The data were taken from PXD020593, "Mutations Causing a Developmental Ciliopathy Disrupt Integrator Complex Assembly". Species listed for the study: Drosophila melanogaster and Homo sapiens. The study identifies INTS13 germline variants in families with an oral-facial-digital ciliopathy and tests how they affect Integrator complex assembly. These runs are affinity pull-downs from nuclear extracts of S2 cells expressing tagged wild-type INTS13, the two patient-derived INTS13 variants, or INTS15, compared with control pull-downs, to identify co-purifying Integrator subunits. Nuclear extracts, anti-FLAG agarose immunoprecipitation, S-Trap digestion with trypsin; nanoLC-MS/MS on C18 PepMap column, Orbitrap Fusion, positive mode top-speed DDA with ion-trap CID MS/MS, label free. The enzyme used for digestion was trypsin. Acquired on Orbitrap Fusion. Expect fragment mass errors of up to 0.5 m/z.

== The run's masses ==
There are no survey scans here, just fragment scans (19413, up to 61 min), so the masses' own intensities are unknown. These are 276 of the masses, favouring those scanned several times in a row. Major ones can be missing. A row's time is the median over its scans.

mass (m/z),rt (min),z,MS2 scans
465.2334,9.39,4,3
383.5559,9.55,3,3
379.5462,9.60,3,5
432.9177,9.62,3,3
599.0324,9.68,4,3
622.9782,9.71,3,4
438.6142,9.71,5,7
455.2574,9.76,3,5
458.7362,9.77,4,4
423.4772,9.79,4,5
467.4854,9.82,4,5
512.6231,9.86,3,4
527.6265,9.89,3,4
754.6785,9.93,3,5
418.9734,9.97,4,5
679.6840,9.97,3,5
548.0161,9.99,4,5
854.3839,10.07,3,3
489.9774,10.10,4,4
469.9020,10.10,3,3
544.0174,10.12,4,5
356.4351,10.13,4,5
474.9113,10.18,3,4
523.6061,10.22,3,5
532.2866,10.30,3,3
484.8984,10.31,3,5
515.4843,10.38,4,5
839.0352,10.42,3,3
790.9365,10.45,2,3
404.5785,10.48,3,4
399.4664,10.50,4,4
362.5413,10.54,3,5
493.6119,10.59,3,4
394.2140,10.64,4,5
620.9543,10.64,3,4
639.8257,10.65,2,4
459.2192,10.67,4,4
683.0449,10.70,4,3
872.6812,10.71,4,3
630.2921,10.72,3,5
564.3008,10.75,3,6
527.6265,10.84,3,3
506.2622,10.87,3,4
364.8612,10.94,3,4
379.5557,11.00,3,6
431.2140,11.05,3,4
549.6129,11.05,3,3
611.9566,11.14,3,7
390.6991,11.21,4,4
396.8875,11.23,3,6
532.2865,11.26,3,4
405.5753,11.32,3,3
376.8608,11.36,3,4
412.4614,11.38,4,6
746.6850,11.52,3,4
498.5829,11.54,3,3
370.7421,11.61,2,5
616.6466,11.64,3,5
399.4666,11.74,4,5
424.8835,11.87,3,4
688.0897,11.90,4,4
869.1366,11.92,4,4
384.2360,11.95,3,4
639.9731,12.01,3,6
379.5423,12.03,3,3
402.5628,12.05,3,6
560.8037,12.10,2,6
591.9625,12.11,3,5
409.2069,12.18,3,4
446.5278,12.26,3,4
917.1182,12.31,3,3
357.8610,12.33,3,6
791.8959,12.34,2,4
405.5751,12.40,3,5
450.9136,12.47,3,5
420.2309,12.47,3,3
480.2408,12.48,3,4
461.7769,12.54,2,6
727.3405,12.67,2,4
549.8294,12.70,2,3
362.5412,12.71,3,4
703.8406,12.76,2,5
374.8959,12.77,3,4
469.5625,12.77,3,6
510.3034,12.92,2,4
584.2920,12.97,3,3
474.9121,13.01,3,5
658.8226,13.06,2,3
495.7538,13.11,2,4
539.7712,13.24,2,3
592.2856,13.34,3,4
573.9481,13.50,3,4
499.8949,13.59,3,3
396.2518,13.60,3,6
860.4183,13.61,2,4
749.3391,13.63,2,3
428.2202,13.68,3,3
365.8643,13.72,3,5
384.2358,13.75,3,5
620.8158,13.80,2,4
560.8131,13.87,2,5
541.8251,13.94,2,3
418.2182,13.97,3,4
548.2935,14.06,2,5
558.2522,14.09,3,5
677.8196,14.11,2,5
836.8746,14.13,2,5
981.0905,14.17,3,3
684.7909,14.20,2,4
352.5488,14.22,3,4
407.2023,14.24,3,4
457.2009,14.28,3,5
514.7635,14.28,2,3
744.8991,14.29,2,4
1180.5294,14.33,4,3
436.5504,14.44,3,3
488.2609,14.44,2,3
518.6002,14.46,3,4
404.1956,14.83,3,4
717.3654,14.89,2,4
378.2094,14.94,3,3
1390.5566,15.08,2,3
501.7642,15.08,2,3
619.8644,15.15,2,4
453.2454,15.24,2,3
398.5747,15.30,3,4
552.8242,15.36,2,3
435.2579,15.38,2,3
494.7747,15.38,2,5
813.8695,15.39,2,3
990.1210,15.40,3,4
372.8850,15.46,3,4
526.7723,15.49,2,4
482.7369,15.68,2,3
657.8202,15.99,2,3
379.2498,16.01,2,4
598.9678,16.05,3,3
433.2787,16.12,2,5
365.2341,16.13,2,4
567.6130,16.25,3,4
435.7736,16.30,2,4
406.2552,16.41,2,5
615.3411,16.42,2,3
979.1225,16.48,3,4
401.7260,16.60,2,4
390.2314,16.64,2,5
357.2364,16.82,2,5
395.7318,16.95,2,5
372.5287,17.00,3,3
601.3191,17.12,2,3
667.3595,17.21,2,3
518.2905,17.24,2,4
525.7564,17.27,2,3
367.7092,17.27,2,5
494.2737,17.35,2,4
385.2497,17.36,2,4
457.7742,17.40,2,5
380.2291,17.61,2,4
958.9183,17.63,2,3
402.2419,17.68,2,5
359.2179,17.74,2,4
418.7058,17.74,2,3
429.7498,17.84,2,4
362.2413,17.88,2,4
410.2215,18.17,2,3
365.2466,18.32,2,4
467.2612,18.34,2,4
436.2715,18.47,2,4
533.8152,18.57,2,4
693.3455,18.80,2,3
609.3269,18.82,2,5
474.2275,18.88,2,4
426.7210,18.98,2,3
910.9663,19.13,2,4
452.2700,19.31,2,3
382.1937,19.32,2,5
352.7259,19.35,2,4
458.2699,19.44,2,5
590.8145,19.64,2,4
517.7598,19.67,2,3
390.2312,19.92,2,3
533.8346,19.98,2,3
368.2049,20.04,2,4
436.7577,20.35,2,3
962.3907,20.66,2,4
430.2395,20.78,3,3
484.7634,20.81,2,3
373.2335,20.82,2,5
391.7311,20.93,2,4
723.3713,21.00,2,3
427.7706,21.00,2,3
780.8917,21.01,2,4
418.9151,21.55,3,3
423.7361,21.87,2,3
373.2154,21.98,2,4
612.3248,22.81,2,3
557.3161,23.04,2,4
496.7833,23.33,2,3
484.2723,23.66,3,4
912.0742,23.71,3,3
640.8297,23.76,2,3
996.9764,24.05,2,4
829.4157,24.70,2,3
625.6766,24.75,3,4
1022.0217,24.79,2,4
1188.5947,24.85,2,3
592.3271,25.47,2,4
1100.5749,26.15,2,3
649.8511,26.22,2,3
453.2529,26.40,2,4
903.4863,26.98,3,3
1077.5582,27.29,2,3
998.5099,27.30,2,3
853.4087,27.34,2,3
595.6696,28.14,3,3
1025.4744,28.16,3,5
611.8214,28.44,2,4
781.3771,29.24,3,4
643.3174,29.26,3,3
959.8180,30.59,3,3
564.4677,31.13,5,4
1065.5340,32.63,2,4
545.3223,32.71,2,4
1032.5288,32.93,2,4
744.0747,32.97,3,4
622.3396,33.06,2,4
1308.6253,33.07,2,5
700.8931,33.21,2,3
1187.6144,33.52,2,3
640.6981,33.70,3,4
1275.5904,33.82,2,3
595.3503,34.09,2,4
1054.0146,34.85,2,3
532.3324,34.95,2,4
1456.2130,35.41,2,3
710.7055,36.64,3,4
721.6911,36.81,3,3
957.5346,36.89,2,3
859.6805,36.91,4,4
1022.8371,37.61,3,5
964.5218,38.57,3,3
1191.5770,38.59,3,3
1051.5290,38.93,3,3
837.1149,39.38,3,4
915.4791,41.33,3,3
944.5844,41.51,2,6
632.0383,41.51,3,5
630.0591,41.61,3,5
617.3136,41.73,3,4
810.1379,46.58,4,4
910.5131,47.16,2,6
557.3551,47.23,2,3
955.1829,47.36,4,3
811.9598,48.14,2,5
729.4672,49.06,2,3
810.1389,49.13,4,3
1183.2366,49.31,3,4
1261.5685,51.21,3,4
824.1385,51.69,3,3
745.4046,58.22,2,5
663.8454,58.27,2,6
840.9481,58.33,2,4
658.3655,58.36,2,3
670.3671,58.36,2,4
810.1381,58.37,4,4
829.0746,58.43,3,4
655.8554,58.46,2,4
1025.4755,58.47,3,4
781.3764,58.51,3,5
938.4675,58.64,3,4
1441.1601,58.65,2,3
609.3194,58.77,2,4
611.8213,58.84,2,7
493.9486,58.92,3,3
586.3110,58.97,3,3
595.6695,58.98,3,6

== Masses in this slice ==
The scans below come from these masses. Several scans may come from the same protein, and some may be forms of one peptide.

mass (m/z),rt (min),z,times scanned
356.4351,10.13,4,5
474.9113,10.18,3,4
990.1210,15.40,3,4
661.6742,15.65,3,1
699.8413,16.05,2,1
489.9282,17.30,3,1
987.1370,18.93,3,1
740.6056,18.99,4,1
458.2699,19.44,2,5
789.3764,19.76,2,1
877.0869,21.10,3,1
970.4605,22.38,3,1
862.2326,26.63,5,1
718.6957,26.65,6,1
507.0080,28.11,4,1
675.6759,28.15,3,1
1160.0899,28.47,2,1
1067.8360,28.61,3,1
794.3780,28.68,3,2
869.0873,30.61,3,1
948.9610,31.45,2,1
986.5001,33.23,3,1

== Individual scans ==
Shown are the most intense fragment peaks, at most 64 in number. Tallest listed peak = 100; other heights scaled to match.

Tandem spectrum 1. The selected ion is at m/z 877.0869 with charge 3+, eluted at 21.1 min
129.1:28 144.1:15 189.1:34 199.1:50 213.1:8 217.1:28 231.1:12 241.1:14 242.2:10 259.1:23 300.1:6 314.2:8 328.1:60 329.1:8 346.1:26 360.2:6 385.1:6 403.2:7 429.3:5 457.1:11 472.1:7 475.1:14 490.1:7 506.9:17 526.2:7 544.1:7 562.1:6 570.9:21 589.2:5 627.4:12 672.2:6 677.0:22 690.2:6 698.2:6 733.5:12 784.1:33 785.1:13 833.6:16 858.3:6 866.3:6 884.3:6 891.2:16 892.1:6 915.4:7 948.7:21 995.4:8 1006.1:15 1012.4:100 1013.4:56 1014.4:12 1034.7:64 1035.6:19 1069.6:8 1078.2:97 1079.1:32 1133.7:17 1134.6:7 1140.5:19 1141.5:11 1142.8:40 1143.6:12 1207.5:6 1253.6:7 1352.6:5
Hits:
- DTEESGDDDVTIVLKPGPQTEQQK (prob. 0.99)
Source protein: Integrator complex subunit 14 (IntS14, Q9VPY0)
Peak assignments:
- y1-18, 129.1
- a2, 189.1
- b2-18, 199.1
- b2, 217.1
- b3-18, 328.1
- b3, 346.1
- y3-18, 385.1
- y3, 403.2
- b4-18, 457.1
- b4, 475.1
- y9(2+), 506.9
- b5-18, 544.1
- b5, 562.1
- y10(2+), 570.9
- y11(2+), 627.4
- y12(2+), 677.0
- y19(3+), 690.2
- y13(2+), 733.5
- y14(2+), 784.1
- y15(2+), 833.6
- y7, 858.3
- y16(2+), 891.2
- y8, 915.4
- y17(2+), 948.7
- y9-17, 995.4
- y18(2+), 1006.1
- y9, 1012.4
- y9 isotope, 1013.4
- y19(2+), 1034.7
- y20(2+), 1078.2
- y21-18(2+), 1133.7
- y10, 1140.5
- y10 isotope, 1141.5
- y21(2+), 1142.8
- y22(2+), 1207.5
- y11, 1253.6
- y12, 1352.6

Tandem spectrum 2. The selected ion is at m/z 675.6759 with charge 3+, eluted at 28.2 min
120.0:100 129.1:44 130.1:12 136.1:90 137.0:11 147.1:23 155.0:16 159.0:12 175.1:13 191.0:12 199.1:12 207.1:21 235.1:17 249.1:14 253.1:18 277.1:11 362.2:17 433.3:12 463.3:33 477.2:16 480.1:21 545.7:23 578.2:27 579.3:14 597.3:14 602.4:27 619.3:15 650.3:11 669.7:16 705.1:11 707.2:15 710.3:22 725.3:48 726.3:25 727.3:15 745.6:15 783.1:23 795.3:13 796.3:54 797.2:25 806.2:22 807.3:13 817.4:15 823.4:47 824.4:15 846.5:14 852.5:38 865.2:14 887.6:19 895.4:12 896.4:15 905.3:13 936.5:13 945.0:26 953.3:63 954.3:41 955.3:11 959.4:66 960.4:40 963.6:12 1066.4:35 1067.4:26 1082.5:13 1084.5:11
Hits:
- VGDKWYGFIYAFTDSKK (prob. 0.99)
Source protein: Integrator complex subunit 14 (IntS14, Q9VPY0)
Peak assignments:
- immonium F, 120.0
- a2 or y1-18, 129.1
- immonium Y, 136.1
- y1, 147.1
- immonium W, 159.0
- y3, 362.2
- y4, 477.2
- y8(2+), 480.1
- y5, 578.2
- y5 isotope, 579.3
- prec-18(3+), 669.7
- y6-18, 707.2
- y6, 725.3
- y6 isotope, 726.3
- y7, 796.3
- y7 isotope, 797.2
- b7, 806.2
- b7 isotope, 807.3
- b14-18(2+), 823.4
- b8, 953.3
- b8 isotope, 954.3
- y8, 959.4
- y8 isotope, 960.4
- y16(2+), 963.6
- b9, 1066.4
- b9 isotope, 1067.4

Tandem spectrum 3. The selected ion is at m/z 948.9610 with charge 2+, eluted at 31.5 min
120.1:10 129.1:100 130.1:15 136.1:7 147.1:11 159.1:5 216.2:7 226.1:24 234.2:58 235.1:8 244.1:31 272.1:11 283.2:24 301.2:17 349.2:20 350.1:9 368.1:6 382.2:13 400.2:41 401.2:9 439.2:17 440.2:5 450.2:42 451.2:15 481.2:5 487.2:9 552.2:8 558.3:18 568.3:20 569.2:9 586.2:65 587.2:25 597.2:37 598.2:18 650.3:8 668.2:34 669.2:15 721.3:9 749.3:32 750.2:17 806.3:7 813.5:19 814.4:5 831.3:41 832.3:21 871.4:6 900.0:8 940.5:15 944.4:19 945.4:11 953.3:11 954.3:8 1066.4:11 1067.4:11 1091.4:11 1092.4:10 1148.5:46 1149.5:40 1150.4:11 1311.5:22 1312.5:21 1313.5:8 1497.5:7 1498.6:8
Against scan 2, the neutral mass is about 128.10 Da lighter. Recurring here: scan 2's b7, b8, b9 and y1. Moved by the same mass: scan 2's y3 to 234.2 (y2 here), y4 to 349.2 (y3 here), y5 to 450.2 (y4 here), y6 to 597.2 (y5 here), y7 to 668.2 (y6 here).
Hits:
- VGDKWYGFIYAFTDSK (prob. 0.99)
Source protein: Integrator complex subunit 14 (IntS14, Q9VPY0)
Peak assignments:
- immonium F, 120.1
- a2, 129.1
- immonium Y, 136.1
- y1, 147.1
- immonium W, 159.1
- y2-18, 216.2
- y2, 234.2
- a3, 244.1
- b3, 272.1
- y3, 349.2
- b4-18, 382.2
- b4, 400.2
- b4 isotope, 401.2
- y4, 450.2
- y4 isotope, 451.2
- a5, 558.3
- b5-18, 568.3
- b5, 586.2
- b5 isotope, 587.2
- y5, 597.2
- y5 isotope, 598.2
- y6-18, 650.3
- y6, 668.2
- y6 isotope, 669.2
- a6, 721.3
- b6, 749.3
- b6 isotope, 750.2
- b7, 806.3
- y13(2+), 813.5
- y7, 831.3
- y7 isotope, 832.3
- y14(2+), 871.4
- y8, 944.4
- y8 isotope, 945.4
- b8, 953.3
- b8 isotope, 954.3
- b9, 1066.4
- y9, 1091.4
- y10, 1148.5
- y10 isotope, 1149.5
- y11, 1311.5
- y11 isotope, 1312.5
- y12, 1497.5

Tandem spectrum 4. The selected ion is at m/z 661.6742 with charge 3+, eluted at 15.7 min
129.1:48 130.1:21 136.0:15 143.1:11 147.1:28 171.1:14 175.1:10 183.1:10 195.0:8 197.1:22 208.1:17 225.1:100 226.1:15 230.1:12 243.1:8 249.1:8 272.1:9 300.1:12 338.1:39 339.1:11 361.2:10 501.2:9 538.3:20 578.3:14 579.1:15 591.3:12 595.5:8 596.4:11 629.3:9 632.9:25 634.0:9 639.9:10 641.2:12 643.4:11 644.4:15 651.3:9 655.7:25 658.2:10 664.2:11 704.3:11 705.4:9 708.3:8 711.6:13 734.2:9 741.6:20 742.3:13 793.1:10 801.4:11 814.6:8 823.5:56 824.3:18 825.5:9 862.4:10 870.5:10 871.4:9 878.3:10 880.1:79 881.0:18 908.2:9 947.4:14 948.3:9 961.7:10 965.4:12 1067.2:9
Hits:
- SHLYYEDKDKITETLK (prob. 0.99)
Source protein: Set1/Ash2 histone methyltransferase complex subunit ASH2 (ash2, Q94545)
Peak assignments:
- y1-18, 129.1
- immonium Y, 136.0
- y1, 147.1
- a2, 197.1
- b2, 225.1
- b3, 338.1
- y3, 361.2
- b4, 501.2
- y9(2+), 538.3
- y5, 591.3
- y15(3+), 632.9
- b5, 664.2
- y6, 704.3
- y13(2+), 823.5
- b14(2+), 862.4
- y14(2+), 880.1
- b7, 908.2
- y8, 947.4
- y8 isotope, 948.3

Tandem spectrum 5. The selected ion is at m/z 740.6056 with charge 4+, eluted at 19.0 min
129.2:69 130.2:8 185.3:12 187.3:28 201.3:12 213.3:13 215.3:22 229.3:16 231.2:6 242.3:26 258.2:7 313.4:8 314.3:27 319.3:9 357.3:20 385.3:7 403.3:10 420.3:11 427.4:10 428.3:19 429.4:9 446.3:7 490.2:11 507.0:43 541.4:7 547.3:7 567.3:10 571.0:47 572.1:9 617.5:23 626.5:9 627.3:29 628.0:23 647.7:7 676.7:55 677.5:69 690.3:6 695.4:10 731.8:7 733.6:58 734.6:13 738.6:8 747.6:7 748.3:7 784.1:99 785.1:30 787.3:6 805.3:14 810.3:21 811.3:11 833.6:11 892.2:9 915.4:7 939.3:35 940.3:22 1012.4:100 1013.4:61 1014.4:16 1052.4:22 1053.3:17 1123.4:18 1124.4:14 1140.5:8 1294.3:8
Relative to scan 1, this peptide measures about 330.15 Da heavier. Recurring here: that scan's y9, y9(2+), y10, y10(2+), y13(2+), y14(2+), y15(2+) and y19(3+). Moved by the same mass: scan 1's b2 to 547.3 (b5 here), b4 to 805.3 (b7 here), b5 to 892.2 (b8 here).
Hits:
- DSKDTEESGDDDVTIVLKPGPQTEQQK (prob. 0.99)
Source protein: Integrator complex subunit 14 (IntS14, Q9VPY0)
Peak assignments:
- y1-18, 129.2
- y2-17, 258.2
- y3-18, 385.3
- y3, 403.3
- b4-18, 428.3
- b4, 446.3
- y9(2+), 507.0
- b5, 547.3
- y10(2+), 571.0
- b12(2+), 647.7
- y19(3+), 690.3
- y13(2+), 733.6
- b14(2+), 747.6
- y14(2+), 784.1
- b7-18, 787.3
- b7, 805.3
- b23(3+), 810.3
- y15(2+), 833.6
- b8, 892.2
- y8, 915.4
- y9, 1012.4
- y9 isotope, 1013.4
- y10, 1140.5
- b12, 1294.3

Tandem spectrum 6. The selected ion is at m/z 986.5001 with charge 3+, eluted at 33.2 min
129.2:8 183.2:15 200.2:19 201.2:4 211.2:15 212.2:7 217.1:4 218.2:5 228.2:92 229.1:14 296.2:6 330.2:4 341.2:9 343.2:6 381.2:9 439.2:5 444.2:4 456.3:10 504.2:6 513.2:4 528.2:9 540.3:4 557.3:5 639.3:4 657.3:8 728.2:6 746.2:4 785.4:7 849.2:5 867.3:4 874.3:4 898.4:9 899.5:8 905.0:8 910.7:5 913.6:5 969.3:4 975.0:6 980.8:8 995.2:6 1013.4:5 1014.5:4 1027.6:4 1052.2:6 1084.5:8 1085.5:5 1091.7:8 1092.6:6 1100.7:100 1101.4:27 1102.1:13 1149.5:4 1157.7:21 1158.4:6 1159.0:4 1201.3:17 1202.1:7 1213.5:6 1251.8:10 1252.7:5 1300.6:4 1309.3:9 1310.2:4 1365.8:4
Hits:
- LNLDTSNPNYELEKLEADIKEFYAK (prob. 0.99)
Source protein: Integrator complex subunit 14 (IntS14, Q9VPY0)
Peak assignments:
- a2 or y2-18, 200.2
- y2, 218.2
- b2, 228.2
- b3, 341.2
- y3, 381.2
- b4-17, 439.2
- b4, 456.3
- y4, 528.2
- b5-17, 540.3
- b5, 557.3
- y5-18, 639.3
- y5, 657.3
- y6, 785.4
- y14(2+), 849.2
- y7, 898.4
- y15(2+), 913.6
- b9, 969.3
- y16(2+), 995.2
- y8, 1013.4
- y8 isotope, 1014.5
- y17(2+), 1052.2
- y9, 1084.5
- y9 isotope, 1085.5
- y18-18(2+), 1091.7
- y18(2+), 1100.7
- y19(2+), 1157.7
- y20(2+), 1201.3
- y10, 1213.5
- y21(2+), 1251.8
- y22(2+), 1309.3
- y23(2+), 1365.8

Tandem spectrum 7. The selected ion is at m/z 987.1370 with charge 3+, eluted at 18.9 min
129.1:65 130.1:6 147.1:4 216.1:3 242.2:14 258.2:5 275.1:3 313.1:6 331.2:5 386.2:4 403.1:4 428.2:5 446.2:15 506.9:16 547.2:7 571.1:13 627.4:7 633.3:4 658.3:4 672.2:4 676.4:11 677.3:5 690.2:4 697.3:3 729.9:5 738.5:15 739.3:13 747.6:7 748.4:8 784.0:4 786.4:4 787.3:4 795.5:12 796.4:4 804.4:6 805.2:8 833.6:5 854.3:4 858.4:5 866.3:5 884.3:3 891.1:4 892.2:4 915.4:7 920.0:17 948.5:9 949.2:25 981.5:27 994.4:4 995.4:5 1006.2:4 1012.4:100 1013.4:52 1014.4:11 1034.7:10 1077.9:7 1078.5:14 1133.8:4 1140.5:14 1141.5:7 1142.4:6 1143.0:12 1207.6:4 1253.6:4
Same neutral mass as scan 5, at another charge and at about the same time. The peaks in common include that scan's y3, y8, y9, y9(2+), y10, y10(2+), y14(2+) and y15(2+).
Hits:
- DSKDTEESGDDDVTIVLKPGPQTEQQK (prob. 0.99)
Source protein: Integrator complex subunit 14 (IntS14, Q9VPY0)
Peak assignments:
- y1, 147.1
- y2, 275.1
- b3-18, 313.1
- b3, 331.2
- y3, 403.1
- b4-18, 428.2
- b4, 446.2
- y9(2+), 506.9
- b5, 547.2
- y10(2+), 571.1
- y11(2+), 627.4
- y5, 633.3
- b6-18, 658.3
- b13(2+), 697.3
- b14-18(2+), 738.5
- b14(2+), 747.6
- y14(2+), 784.0
- b7-18, 787.3
- b15-18(2+), 795.5
- b15(2+), 804.4
- b7, 805.2
- y15(2+), 833.6
- y7, 858.4
- y16(2+), 891.1
- y8, 915.4
- y25(3+), 920.0
- y17(2+), 948.5
- b9, 949.2
- y9-18, 994.4
- y9-17, 995.4
- y9, 1012.4
- y9 isotope, 1013.4
- y19(2+), 1034.7
- y20(2+), 1078.5
- y10, 1140.5
- y10 isotope, 1141.5
- y21(2+), 1143.0
- y11, 1253.6

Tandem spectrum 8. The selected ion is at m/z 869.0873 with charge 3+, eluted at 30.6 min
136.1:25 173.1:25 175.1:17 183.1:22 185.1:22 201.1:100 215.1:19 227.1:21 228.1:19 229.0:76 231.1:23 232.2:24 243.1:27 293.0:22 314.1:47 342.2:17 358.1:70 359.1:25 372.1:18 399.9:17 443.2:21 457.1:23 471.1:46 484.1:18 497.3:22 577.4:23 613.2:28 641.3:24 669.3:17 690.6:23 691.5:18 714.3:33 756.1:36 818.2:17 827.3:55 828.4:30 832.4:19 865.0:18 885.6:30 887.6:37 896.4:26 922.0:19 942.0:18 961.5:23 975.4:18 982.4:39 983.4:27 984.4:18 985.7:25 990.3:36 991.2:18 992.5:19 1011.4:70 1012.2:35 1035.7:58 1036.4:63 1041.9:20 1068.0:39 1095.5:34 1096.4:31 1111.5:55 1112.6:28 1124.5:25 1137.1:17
Hits:
- VEELITEQC(cam)LADTLYLTEHDGR (prob. 0.99)
Source protein: Set1/Ash2 histone methyltransferase complex subunit ASH2 (ash2, Q94545)
Peak assignments:
- immonium Y, 136.1
- y1, 175.1
- a2, 201.1
- b2, 229.0
- y2, 232.2
- b3, 358.1
- b3 isotope, 359.1
- a4, 443.2
- b4, 471.1
- y4, 484.1
- y5, 613.2
- y6, 714.3
- y7, 827.3
- y7 isotope, 828.4
- y14(2+), 832.4
- y15(2+), 896.4
- y8, 990.3
- y8 isotope, 991.2
- y17(2+), 1011.4
- y18(2+), 1068.0
- y19(2+), 1124.5

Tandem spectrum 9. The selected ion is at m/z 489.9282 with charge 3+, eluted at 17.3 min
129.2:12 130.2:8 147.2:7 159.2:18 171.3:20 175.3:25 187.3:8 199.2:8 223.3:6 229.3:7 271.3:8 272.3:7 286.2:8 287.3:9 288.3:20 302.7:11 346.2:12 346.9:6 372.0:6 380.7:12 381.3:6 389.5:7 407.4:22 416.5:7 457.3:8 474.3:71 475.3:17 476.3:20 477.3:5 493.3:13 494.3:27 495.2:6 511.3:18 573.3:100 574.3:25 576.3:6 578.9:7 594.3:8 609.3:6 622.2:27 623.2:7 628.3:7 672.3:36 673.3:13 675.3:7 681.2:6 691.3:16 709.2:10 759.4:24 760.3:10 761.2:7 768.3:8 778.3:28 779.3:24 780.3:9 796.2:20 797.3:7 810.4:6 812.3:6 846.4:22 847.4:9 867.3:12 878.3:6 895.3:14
Hits:
- RSYSQSSVVWIR (prob. 0.99)
Source protein: Integrator complex subunit 14 (IntS14, Q9VPY0)
Peak assignments:
- immonium W, 159.2
- y1, 175.3
- y4(2+), 287.3
- y2, 288.3
- b6-18(2+), 346.2
- y6(2+), 380.7
- b3, 407.4
- y3-17, 457.3
- y3, 474.3
- y3 isotope, 475.3
- b4-18, 476.3
- b4, 494.3
- b4 isotope, 495.2
- y4, 573.3
- y4 isotope, 574.3
- b5, 622.2
- b5 isotope, 623.2
- y5, 672.3
- y5 isotope, 673.3
- b6-18, 691.3
- b6, 709.2
- y6, 759.4
- y6 isotope, 760.3
- b7-18, 778.3
- b7, 796.2
- b7 isotope, 797.3
- y7, 846.4
- y7 isotope, 847.4
- b8-17, 878.3
- b8, 895.3

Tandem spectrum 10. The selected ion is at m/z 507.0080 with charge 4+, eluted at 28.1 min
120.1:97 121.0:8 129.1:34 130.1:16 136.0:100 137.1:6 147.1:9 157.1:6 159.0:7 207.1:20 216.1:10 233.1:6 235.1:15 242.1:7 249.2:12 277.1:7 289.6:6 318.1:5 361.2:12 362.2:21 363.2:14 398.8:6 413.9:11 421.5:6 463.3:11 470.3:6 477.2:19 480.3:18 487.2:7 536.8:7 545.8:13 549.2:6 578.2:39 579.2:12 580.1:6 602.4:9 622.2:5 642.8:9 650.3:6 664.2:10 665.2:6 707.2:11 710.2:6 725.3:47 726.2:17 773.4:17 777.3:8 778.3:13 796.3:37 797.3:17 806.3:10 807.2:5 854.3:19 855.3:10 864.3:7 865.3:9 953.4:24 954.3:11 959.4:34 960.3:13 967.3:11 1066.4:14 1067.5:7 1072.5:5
The same neutral mass as scan 2, in a different charge state and at about the same time. Shared peaks include that scan's y1, y3, y4, y5, y6, y7, y8 and y8(2+).
Hits:
- VGDKWYGFIYAFTDSKK (prob. 0.99)
Source protein: Integrator complex subunit 14 (IntS14, Q9VPY0)
Peak assignments:
- immonium F, 120.1
- a2 or y1-18, 129.1
- immonium Y, 136.0
- y1, 147.1
- b2, 157.1
- immonium W, 159.0
- y5(2+), 289.6
- y3, 362.2
- y7(2+), 398.8
- y4, 477.2
- y8(2+), 480.3
- y5, 578.2
- y5 isotope, 579.2
- y6-18, 707.2
- y6, 725.3
- y6 isotope, 726.2
- y7-18 or a7, 778.3
- y7, 796.3
- y7 isotope, 797.3
- b7, 806.3
- b7 isotope, 807.2
- b8, 953.4
- b8 isotope, 954.3
- y8, 959.4
- y8 isotope, 960.3
- b9, 1066.4
- b9 isotope, 1067.5
- y9, 1072.5

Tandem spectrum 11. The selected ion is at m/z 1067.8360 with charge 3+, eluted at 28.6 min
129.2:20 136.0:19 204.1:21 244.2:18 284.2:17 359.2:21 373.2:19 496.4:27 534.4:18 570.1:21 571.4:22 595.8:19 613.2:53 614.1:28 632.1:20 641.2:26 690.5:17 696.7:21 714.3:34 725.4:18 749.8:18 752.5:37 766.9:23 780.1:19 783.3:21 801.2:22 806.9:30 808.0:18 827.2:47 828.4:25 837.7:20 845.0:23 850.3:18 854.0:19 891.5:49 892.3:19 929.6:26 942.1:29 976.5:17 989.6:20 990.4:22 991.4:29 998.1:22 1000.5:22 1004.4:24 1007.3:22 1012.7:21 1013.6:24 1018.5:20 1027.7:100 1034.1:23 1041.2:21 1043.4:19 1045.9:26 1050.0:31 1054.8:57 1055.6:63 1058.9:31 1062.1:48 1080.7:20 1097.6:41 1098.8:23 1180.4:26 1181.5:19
Compared with scan 8, this peptide measures about 596.25 Da heavier. Recurring here: that scan's y5, y6, y7 and y8.
Hits:
- GMHDRVEELITEQC(cam)LADTLYLTEHDGR (prob. 0.90)
Source protein: Set1/Ash2 histone methyltransferase complex subunit ASH2 (ash2, Q94545)
Peak assignments:
- immonium Y, 136.0
- b9(2+), 534.4
- y5, 613.2
- y5 isotope, 614.1
- b11(2+) or y16(3+), 641.2
- y6, 714.3
- y13(2+), 752.5
- y7, 827.2
- b14(2+), 850.3
- b16(2+), 942.1
- y8, 990.4
- b18(2+), 1050.0
- prec-18(3+), 1062.1
- b19-18(2+), 1097.6
- b10, 1180.4
- b10 isotope, 1181.5

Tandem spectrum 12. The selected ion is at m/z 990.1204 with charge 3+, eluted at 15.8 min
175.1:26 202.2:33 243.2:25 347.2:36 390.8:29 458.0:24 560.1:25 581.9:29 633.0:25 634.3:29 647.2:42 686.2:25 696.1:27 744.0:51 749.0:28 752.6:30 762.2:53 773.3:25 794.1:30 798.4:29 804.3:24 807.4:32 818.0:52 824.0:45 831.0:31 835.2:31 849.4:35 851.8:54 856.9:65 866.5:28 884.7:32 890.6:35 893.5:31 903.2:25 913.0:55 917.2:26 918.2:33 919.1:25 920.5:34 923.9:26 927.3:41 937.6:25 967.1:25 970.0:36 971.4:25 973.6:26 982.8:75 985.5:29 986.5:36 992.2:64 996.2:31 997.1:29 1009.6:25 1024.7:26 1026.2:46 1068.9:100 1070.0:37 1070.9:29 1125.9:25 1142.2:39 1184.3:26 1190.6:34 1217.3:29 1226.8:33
Hits: no confident match

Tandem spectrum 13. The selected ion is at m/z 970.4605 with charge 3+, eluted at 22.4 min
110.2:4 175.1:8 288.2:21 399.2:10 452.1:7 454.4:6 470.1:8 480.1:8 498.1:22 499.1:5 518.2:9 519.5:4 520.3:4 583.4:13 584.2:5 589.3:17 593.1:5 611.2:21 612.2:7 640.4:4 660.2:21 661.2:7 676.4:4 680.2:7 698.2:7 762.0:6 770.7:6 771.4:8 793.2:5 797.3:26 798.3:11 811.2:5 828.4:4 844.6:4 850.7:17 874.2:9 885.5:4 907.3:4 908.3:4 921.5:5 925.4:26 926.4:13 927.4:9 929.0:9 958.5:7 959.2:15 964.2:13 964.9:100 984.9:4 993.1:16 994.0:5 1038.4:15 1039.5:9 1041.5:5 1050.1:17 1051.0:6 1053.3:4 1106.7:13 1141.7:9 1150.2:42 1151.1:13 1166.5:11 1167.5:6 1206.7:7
Hits:
- EC(cam)AHLSLNGASNDC(cam)TLQLQHAATELR (prob. 0.99)
Source protein: Integrator complex subunit 14 (IntS14, Q9VPY0)
Peak assignments:
- y1, 175.1
- y2, 288.2
- y7(2+) or y3-18, 399.2
- a4, 470.1
- b4-18, 480.1
- b4, 498.1
- b4 isotope, 499.1
- y4, 518.2
- y5, 589.3
- b5-18, 593.1
- b5, 611.2
- b5 isotope, 612.2
- y11(2+), 640.4
- y6, 660.2
- y6 isotope, 661.2
- b6-18, 680.2
- b6, 698.2
- y13(2+), 771.4
- b7-18, 793.2
- y7, 797.3
- y7 isotope, 798.3
- b7, 811.2
- y14(2+), 828.4
- y23(3+), 850.7
- y24(3+), 874.2
- y15(2+), 885.5
- b8-17, 908.3
- y8 or b8, 925.4
- y16(2+), 929.0
- y18(2+) or b18(2+), 993.1
- y9, 1038.4
- y9 isotope, 1039.5
- y19(2+), 1050.1
- b10, 1053.3
- y20(2+), 1106.7
- y21(2+), 1150.2
- y10, 1166.5
- y10 isotope, 1167.5
- y22(2+), 1206.7

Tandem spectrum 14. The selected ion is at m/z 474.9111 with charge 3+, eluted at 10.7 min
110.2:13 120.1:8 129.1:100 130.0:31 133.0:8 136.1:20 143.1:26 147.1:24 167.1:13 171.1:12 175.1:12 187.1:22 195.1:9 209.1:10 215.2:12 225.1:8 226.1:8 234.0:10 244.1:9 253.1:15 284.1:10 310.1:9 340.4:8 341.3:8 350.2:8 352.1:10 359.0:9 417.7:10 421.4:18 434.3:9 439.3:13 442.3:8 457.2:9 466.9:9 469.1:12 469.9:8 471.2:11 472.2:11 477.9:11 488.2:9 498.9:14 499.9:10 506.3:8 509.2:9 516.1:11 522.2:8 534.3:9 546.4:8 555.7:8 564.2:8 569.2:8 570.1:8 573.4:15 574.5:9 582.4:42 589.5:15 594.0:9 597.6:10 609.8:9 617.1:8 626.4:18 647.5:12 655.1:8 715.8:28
Hits:
- KMPDKTQHFYK (prob. 0.99)
Source protein: Integrator complex subunit 14 (IntS14, Q9VPY0)
Peak assignments:
- immonium H, 110.2
- immonium F, 120.1
- y1-18, 129.1
- immonium Y, 136.1
- y1, 147.1
- y2, 310.1
- b3-17, 340.4
- y3, 457.2
- prec-18(3+), 469.1
- b4, 472.2
- y9(2+), 582.4

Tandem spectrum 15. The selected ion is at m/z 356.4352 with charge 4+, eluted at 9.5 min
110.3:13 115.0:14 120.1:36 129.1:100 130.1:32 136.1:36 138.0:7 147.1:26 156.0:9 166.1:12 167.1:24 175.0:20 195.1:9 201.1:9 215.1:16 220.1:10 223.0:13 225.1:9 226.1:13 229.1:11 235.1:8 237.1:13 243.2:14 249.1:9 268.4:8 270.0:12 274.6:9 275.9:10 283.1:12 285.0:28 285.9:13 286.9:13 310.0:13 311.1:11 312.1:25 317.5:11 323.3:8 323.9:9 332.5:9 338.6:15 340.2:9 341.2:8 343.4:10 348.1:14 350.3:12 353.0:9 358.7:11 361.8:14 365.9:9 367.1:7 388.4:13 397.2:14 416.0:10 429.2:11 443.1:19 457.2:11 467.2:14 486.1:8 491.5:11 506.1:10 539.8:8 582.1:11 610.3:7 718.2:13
The same neutral mass as scan 14, in a different charge state. Recurring here: scan 14's y1, y2 and y3.
Hits:
- KMPDKTQHFYK (prob. 0.95)
Source protein: Integrator complex subunit 14 (IntS14, Q9VPY0)
Peak assignments:
- immonium F, 120.1
- y1-18, 129.1
- immonium Y, 136.1
- y1, 147.1
- y2, 310.0
- b3-17, 340.2
- y5(2+), 361.8
- y3, 457.2

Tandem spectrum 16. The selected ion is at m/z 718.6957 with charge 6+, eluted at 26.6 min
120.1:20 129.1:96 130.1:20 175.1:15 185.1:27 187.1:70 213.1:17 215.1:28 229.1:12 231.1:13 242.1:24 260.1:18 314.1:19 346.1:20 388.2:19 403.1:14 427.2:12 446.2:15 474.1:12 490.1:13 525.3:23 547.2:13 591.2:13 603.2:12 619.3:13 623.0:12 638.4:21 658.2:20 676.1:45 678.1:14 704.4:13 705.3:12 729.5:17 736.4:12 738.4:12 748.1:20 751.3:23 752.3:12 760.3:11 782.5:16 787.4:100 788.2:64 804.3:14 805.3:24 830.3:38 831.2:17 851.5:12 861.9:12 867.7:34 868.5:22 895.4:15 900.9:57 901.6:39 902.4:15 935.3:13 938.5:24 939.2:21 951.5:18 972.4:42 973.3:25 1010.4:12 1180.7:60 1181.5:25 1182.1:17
Relative to scan 5, the neutral mass is about 1347.74 Da heavier. Recurring here: that scan's b4, b5 and b7. Shifted by that mass, divided by the ion's charge: that scan's y9(2+) to 1180.7 (y21(2+) here).
Hits:
- DSKDTEESGDDDVTIVLKPGPQTEQQKENLC(cam)VLLHGALK (prob. 0.99)
Source protein: Integrator complex subunit 14 (IntS14, Q9VPY0)
Peak assignments:
- y1-18, 129.1
- a2, 175.1
- b2-18, 185.1
- y2-18, 242.1
- y2, 260.1
- b3-17 or y3-17, 314.1
- y4, 388.2
- b7(2+), 403.1
- b4, 446.2
- y5, 525.3
- b5, 547.2
- y11(2+), 619.3
- y6, 638.4
- b6-18, 658.2
- b6, 676.1
- y13(2+) or b14(2+), 748.1
- y7, 751.3
- y7 isotope, 752.3
- y21(3+) or b7-18, 787.4
- b7, 805.3
- y22(3+), 830.3
- y23(3+), 867.7
- y24(3+), 900.9
- y25(3+) or b26(3+), 938.5
- y26(3+), 972.4
- y9, 1010.4
- y21(2+), 1180.7

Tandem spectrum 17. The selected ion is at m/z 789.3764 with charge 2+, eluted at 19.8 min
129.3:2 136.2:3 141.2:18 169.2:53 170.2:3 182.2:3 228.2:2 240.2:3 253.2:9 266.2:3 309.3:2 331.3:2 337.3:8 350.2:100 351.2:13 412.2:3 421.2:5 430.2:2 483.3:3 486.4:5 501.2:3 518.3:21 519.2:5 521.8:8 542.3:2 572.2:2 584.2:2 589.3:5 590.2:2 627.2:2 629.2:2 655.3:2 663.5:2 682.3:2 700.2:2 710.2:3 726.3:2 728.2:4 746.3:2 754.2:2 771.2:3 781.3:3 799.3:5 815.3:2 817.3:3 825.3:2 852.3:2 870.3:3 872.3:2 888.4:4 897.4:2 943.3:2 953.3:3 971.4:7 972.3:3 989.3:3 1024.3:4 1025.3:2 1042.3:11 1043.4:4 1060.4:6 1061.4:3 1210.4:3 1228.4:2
Hits:
- VGASDAGSTAATAPAPAY (prob. 0.99)
Source protein: Integrator complex subunit 14 (IntS14, Q9VPY0)
Peak assignments:
- immonium Y, 136.2
- y1, 182.2
- y2, 253.2
- y3, 350.2
- y3 isotope, 351.2
- b5-18, 412.2
- y4, 421.2
- b5, 430.2
- b6-18, 483.3
- b6, 501.2
- y5, 518.3
- y5 isotope, 519.2
- y6, 589.3
- y6 isotope, 590.2
- b9-18, 728.2
- b10-18, 799.3
- b10, 817.3
- b11-18, 870.3
- b11, 888.4
- b12-18, 971.4
- b12-18 isotope, 972.3
- b12, 989.3
- b13-18, 1042.3
- b13-18 isotope, 1043.4
- b13, 1060.4
- b13 isotope, 1061.4
- b15, 1228.4

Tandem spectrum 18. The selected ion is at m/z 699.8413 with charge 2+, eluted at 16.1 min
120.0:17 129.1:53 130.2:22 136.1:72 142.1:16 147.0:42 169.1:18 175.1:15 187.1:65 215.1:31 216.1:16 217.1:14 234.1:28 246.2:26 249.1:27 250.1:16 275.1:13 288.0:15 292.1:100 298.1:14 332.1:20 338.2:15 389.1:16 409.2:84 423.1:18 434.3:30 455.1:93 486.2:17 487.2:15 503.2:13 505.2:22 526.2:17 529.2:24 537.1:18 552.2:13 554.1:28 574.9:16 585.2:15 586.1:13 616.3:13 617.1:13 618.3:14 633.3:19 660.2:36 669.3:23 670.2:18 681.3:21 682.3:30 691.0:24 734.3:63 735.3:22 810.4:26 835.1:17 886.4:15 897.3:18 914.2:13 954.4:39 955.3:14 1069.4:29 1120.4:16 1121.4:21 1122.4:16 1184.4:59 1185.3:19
Hits:
- LTDDGYTQASLSK (prob. 0.99)
Source protein: Set1/Ash2 histone methyltransferase complex subunit ASH2 (ash2, Q94545)
Peak assignments:
- immonium Y, 136.1
- y1, 147.0
- a2, 187.1
- b2, 215.1
- y2, 234.1
- y4, 434.3
- y5, 505.2
- y6, 633.3
- prec-18(2+), 691.0
- y7, 734.3
- y7 isotope, 735.3
- y8, 897.3
- y9, 954.4
- y9 isotope, 955.3
- y10, 1069.4
- y11, 1184.4
- y11 isotope, 1185.3

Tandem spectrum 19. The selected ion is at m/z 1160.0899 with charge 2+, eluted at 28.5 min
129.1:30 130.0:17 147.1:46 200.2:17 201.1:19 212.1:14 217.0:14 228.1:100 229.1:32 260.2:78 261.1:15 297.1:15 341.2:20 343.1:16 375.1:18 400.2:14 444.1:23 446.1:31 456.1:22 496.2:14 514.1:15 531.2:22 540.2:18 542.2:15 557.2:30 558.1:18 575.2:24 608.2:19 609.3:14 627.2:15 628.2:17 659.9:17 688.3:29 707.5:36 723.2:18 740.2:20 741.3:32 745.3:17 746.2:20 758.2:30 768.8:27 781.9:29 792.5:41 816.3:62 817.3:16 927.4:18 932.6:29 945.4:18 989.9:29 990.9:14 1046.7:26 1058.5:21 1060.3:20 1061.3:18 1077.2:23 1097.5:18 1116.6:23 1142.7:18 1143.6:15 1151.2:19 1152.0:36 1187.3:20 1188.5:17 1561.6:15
Relative to scan 6, this peptide measures about 638.31 Da lighter. Shared peaks include that scan's b2, b3, b4 and b5. Shifted by that mass: that scan's y6 to 147.1 (y1 here), y7 to 260.2 (y2 here), y8 to 375.1 (y3 here), y9 to 446.1 (y4 here), y10 to 575.2 (y5 here).
Hits:
- LNLDTSNPNYELEKLEADIK (prob. 0.99)
Source protein: Integrator complex subunit 14 (IntS14, Q9VPY0)
Peak assignments:
- y1-18, 129.1
- y1, 147.1
- a2, 200.2
- b2, 228.1
- y2, 260.2
- b3, 341.2
- y3, 375.1
- y4, 446.1
- b4, 456.1
- b5-17, 540.2
- b5, 557.2
- y5, 575.2
- b6-17, 627.2
- y6, 688.3
- b7-18, 740.2
- b7-17, 741.3
- b7, 758.2
- y7, 816.3
- y7 isotope, 817.3
- y8-18, 927.4
- y16(2+), 932.6
- y8, 945.4
- y17(2+), 989.9
- y18(2+), 1046.7
- y9, 1058.5
- prec-18(2+), 1151.2
- prec-17(2+), 1152.0
- y13, 1561.6

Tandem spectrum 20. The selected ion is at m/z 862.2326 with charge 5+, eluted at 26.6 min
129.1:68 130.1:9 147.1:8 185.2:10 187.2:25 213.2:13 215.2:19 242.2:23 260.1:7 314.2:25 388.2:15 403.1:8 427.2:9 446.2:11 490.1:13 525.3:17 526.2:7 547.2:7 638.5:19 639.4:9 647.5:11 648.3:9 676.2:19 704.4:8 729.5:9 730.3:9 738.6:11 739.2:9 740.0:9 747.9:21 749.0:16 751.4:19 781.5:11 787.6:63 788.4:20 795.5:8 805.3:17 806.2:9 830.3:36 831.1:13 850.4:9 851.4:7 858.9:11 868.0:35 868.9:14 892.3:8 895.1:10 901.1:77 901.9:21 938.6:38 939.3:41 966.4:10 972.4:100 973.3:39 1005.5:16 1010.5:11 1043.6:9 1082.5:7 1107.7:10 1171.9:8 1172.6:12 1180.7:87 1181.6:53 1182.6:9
The same neutral mass as scan 16, in a different charge state and at about the same time. Shared peaks include that scan's y6, y7, y9, y21(2+), y22(3+), y23(3+), y24(3+) and y26(3+).
Hits:
- DSKDTEESGDDDVTIVLKPGPQTEQQKENLC(cam)VLLHGALK (prob. 0.99)
Source protein: Integrator complex subunit 14 (IntS14, Q9VPY0)
Peak assignments:
- y1-18, 129.1
- y1, 147.1
- y2-18, 242.2
- y2, 260.1
- y3-17 or b3-17, 314.2
- y4, 388.2
- b7(2+), 403.1
- b4, 446.2
- y5, 525.3
- y5 isotope, 526.2
- b5, 547.2
- y6, 638.5
- y6 isotope, 639.4
- b6, 676.2
- b14(2+) or y13(2+), 747.9
- y7, 751.4
- y21(3+), 787.6
- b7, 805.3
- b7 isotope, 806.2
- y22(3+), 830.3
- y8, 850.4
- prec-18(5+), 858.9
- y23(3+), 868.0
- b8, 892.3
- y24(3+), 901.1
- b26(3+) or y25(3+), 938.6
- y26(3+), 972.4
- y27(3+), 1005.5
- y9, 1010.5
- y21(2+), 1180.7

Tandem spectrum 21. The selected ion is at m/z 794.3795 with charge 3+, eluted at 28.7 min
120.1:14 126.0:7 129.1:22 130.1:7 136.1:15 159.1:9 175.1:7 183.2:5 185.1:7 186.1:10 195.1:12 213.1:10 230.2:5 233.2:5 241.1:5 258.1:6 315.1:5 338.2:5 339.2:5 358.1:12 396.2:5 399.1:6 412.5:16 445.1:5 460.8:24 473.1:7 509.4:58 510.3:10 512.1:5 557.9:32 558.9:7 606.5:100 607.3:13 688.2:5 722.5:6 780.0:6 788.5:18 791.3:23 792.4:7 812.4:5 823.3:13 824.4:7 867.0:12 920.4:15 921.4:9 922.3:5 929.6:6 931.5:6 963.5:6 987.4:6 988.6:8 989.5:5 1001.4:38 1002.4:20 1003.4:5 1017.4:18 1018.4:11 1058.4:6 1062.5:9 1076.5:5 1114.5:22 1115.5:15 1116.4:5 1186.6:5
Hits:
- QEFDESSDWAGKPIPGWLYR (prob. 0.99)
Source protein: Set1/Ash2 histone methyltransferase complex subunit ASH2 (ash2, Q94545)
Peak assignments:
- immonium F, 120.1
- immonium Y, 136.1
- immonium W, 159.1
- y1, 175.1
- a2, 230.2
- b2-17, 241.1
- b2, 258.1
- y2, 338.2
- y12(2+), 722.5
- y13(2+), 780.0
- prec-18(3+), 788.5
- y6, 791.3
- y6 isotope, 792.4
- b7 or y14(2+), 823.3
- y15(2+), 867.0
- b8-18, 920.4
- b8-18 isotope, 921.4
- y16(2+), 931.5
- y8, 1001.4
- y8 isotope, 1002.4
- y18(2+), 1062.5
- y10, 1186.6

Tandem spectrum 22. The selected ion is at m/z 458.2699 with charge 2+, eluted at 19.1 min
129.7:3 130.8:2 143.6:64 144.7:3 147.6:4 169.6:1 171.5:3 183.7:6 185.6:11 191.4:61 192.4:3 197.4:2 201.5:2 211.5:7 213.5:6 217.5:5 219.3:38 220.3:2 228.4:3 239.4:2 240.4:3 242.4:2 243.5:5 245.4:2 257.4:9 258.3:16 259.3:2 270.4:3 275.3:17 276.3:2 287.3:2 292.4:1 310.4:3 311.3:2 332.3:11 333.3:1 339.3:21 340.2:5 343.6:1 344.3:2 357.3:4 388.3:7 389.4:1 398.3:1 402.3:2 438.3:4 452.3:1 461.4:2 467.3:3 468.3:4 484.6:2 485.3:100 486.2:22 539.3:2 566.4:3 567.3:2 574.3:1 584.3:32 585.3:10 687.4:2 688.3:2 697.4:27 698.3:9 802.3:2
Hits:
- SMIVPLQK (prob. 0.99)
Source protein: Integrator complex subunit 14 (IntS14, Q9VPY0)
Peak assignments:
- a2, 191.4
- b2, 219.3
- y2-18, 257.4
- y2-17, 258.3
- y2, 275.3
- b3, 332.3
- y3, 388.3
- y3 isotope, 389.4
- y4-17, 468.3
- y4, 485.3
- y4 isotope, 486.2
- y5, 584.3
- y5 isotope, 585.3
- y6, 697.4
- y6 isotope, 698.3

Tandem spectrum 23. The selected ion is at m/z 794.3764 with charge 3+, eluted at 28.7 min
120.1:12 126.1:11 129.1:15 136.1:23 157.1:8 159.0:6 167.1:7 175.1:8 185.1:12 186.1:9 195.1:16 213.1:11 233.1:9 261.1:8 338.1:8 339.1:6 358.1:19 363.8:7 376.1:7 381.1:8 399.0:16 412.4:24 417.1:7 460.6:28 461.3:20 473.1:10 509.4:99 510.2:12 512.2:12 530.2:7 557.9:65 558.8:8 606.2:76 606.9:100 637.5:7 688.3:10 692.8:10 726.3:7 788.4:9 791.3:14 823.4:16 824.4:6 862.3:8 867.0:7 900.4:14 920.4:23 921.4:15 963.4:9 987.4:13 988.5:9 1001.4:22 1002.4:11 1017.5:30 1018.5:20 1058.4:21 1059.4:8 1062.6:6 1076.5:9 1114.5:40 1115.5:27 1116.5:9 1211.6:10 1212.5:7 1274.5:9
Same precursor as scan 21 and at about the same time. Shared peaks include that scan's y1, y2, y6, y8, y15(2+) and y18(2+).
Hits:
- QEFDESSDWAGKPIPGWLYR (prob. 0.90)
Source protein: Set1/Ash2 histone methyltransferase complex subunit ASH2 (ash2, Q94545)
Peak assignments:
- immonium F, 120.1
- immonium Y, 136.1
- immonium W, 159.0
- y1, 175.1
- y2, 338.1
- y4, 637.5
- prec-18(3+), 788.4
- y6, 791.3
- y14(2+), 823.4
- y15(2+), 867.0
- y8, 1001.4
- y8 isotope, 1002.4
- y18(2+), 1062.6

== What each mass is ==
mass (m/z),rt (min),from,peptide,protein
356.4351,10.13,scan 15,KMPDKTQHFYK,IntS14
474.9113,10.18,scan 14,KMPDKTQHFYK,IntS14
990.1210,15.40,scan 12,unassigned,-
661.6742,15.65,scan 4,SHLYYEDKDKITETLK,ash2
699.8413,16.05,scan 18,LTDDGYTQASLSK,ash2
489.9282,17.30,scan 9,RSYSQSSVVWIR,IntS14
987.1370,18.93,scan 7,DSKDTEESGDDDVTIVLKPGPQTEQQK,IntS14
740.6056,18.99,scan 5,DSKDTEESGDDDVTIVLKPGPQTEQQK,IntS14
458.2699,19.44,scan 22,SMIVPLQK,IntS14
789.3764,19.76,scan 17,VGASDAGSTAATAPAPAY,IntS14
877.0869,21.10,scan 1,DTEESGDDDVTIVLKPGPQTEQQK,IntS14
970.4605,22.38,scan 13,EC(cam)AHLSLNGASNDC(cam)TLQLQHAATELR,IntS14
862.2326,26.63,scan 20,DSKDTEESGDDDVTIVLKPGPQTEQQKENLC(cam)VLLHGALK,IntS14
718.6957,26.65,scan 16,DSKDTEESGDDDVTIVLKPGPQTEQQKENLC(cam)VLLHGALK,IntS14
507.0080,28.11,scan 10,VGDKWYGFIYAFTDSKK,IntS14
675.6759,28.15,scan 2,VGDKWYGFIYAFTDSKK,IntS14
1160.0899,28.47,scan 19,LNLDTSNPNYELEKLEADIK,IntS14
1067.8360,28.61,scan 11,GMHDRVEELITEQC(cam)LADTLYLTEHDGR,ash2
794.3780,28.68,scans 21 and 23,QEFDESSDWAGKPIPGWLYR,ash2
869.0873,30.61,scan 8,VEELITEQC(cam)LADTLYLTEHDGR,ash2
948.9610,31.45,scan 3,VGDKWYGFIYAFTDSK,IntS14
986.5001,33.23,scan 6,LNLDTSNPNYELEKLEADIKEFYAK,IntS14

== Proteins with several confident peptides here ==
- Scans 1, 2, 3, 5, 6, 7, 9, 10, 13, 14, 15, 16, 17, 19, 20 and 22: 12 peptides of Integrator complex subunit 14 (IntS14, Q9VPY0). These scans cover residues 325-388, 398-414, 460-471, 488-498, 526-551 and 560-585 of its 587 residues.
- Scans 4, 8, 11, 18, 21 and 23: 5 peptides of Set1/Ash2 histone methyltransferase complex subunit ASH2 (ash2, Q94545). These scans cover residues 208-220, 283-302, 443-458 and 522-548 of its 556 residues.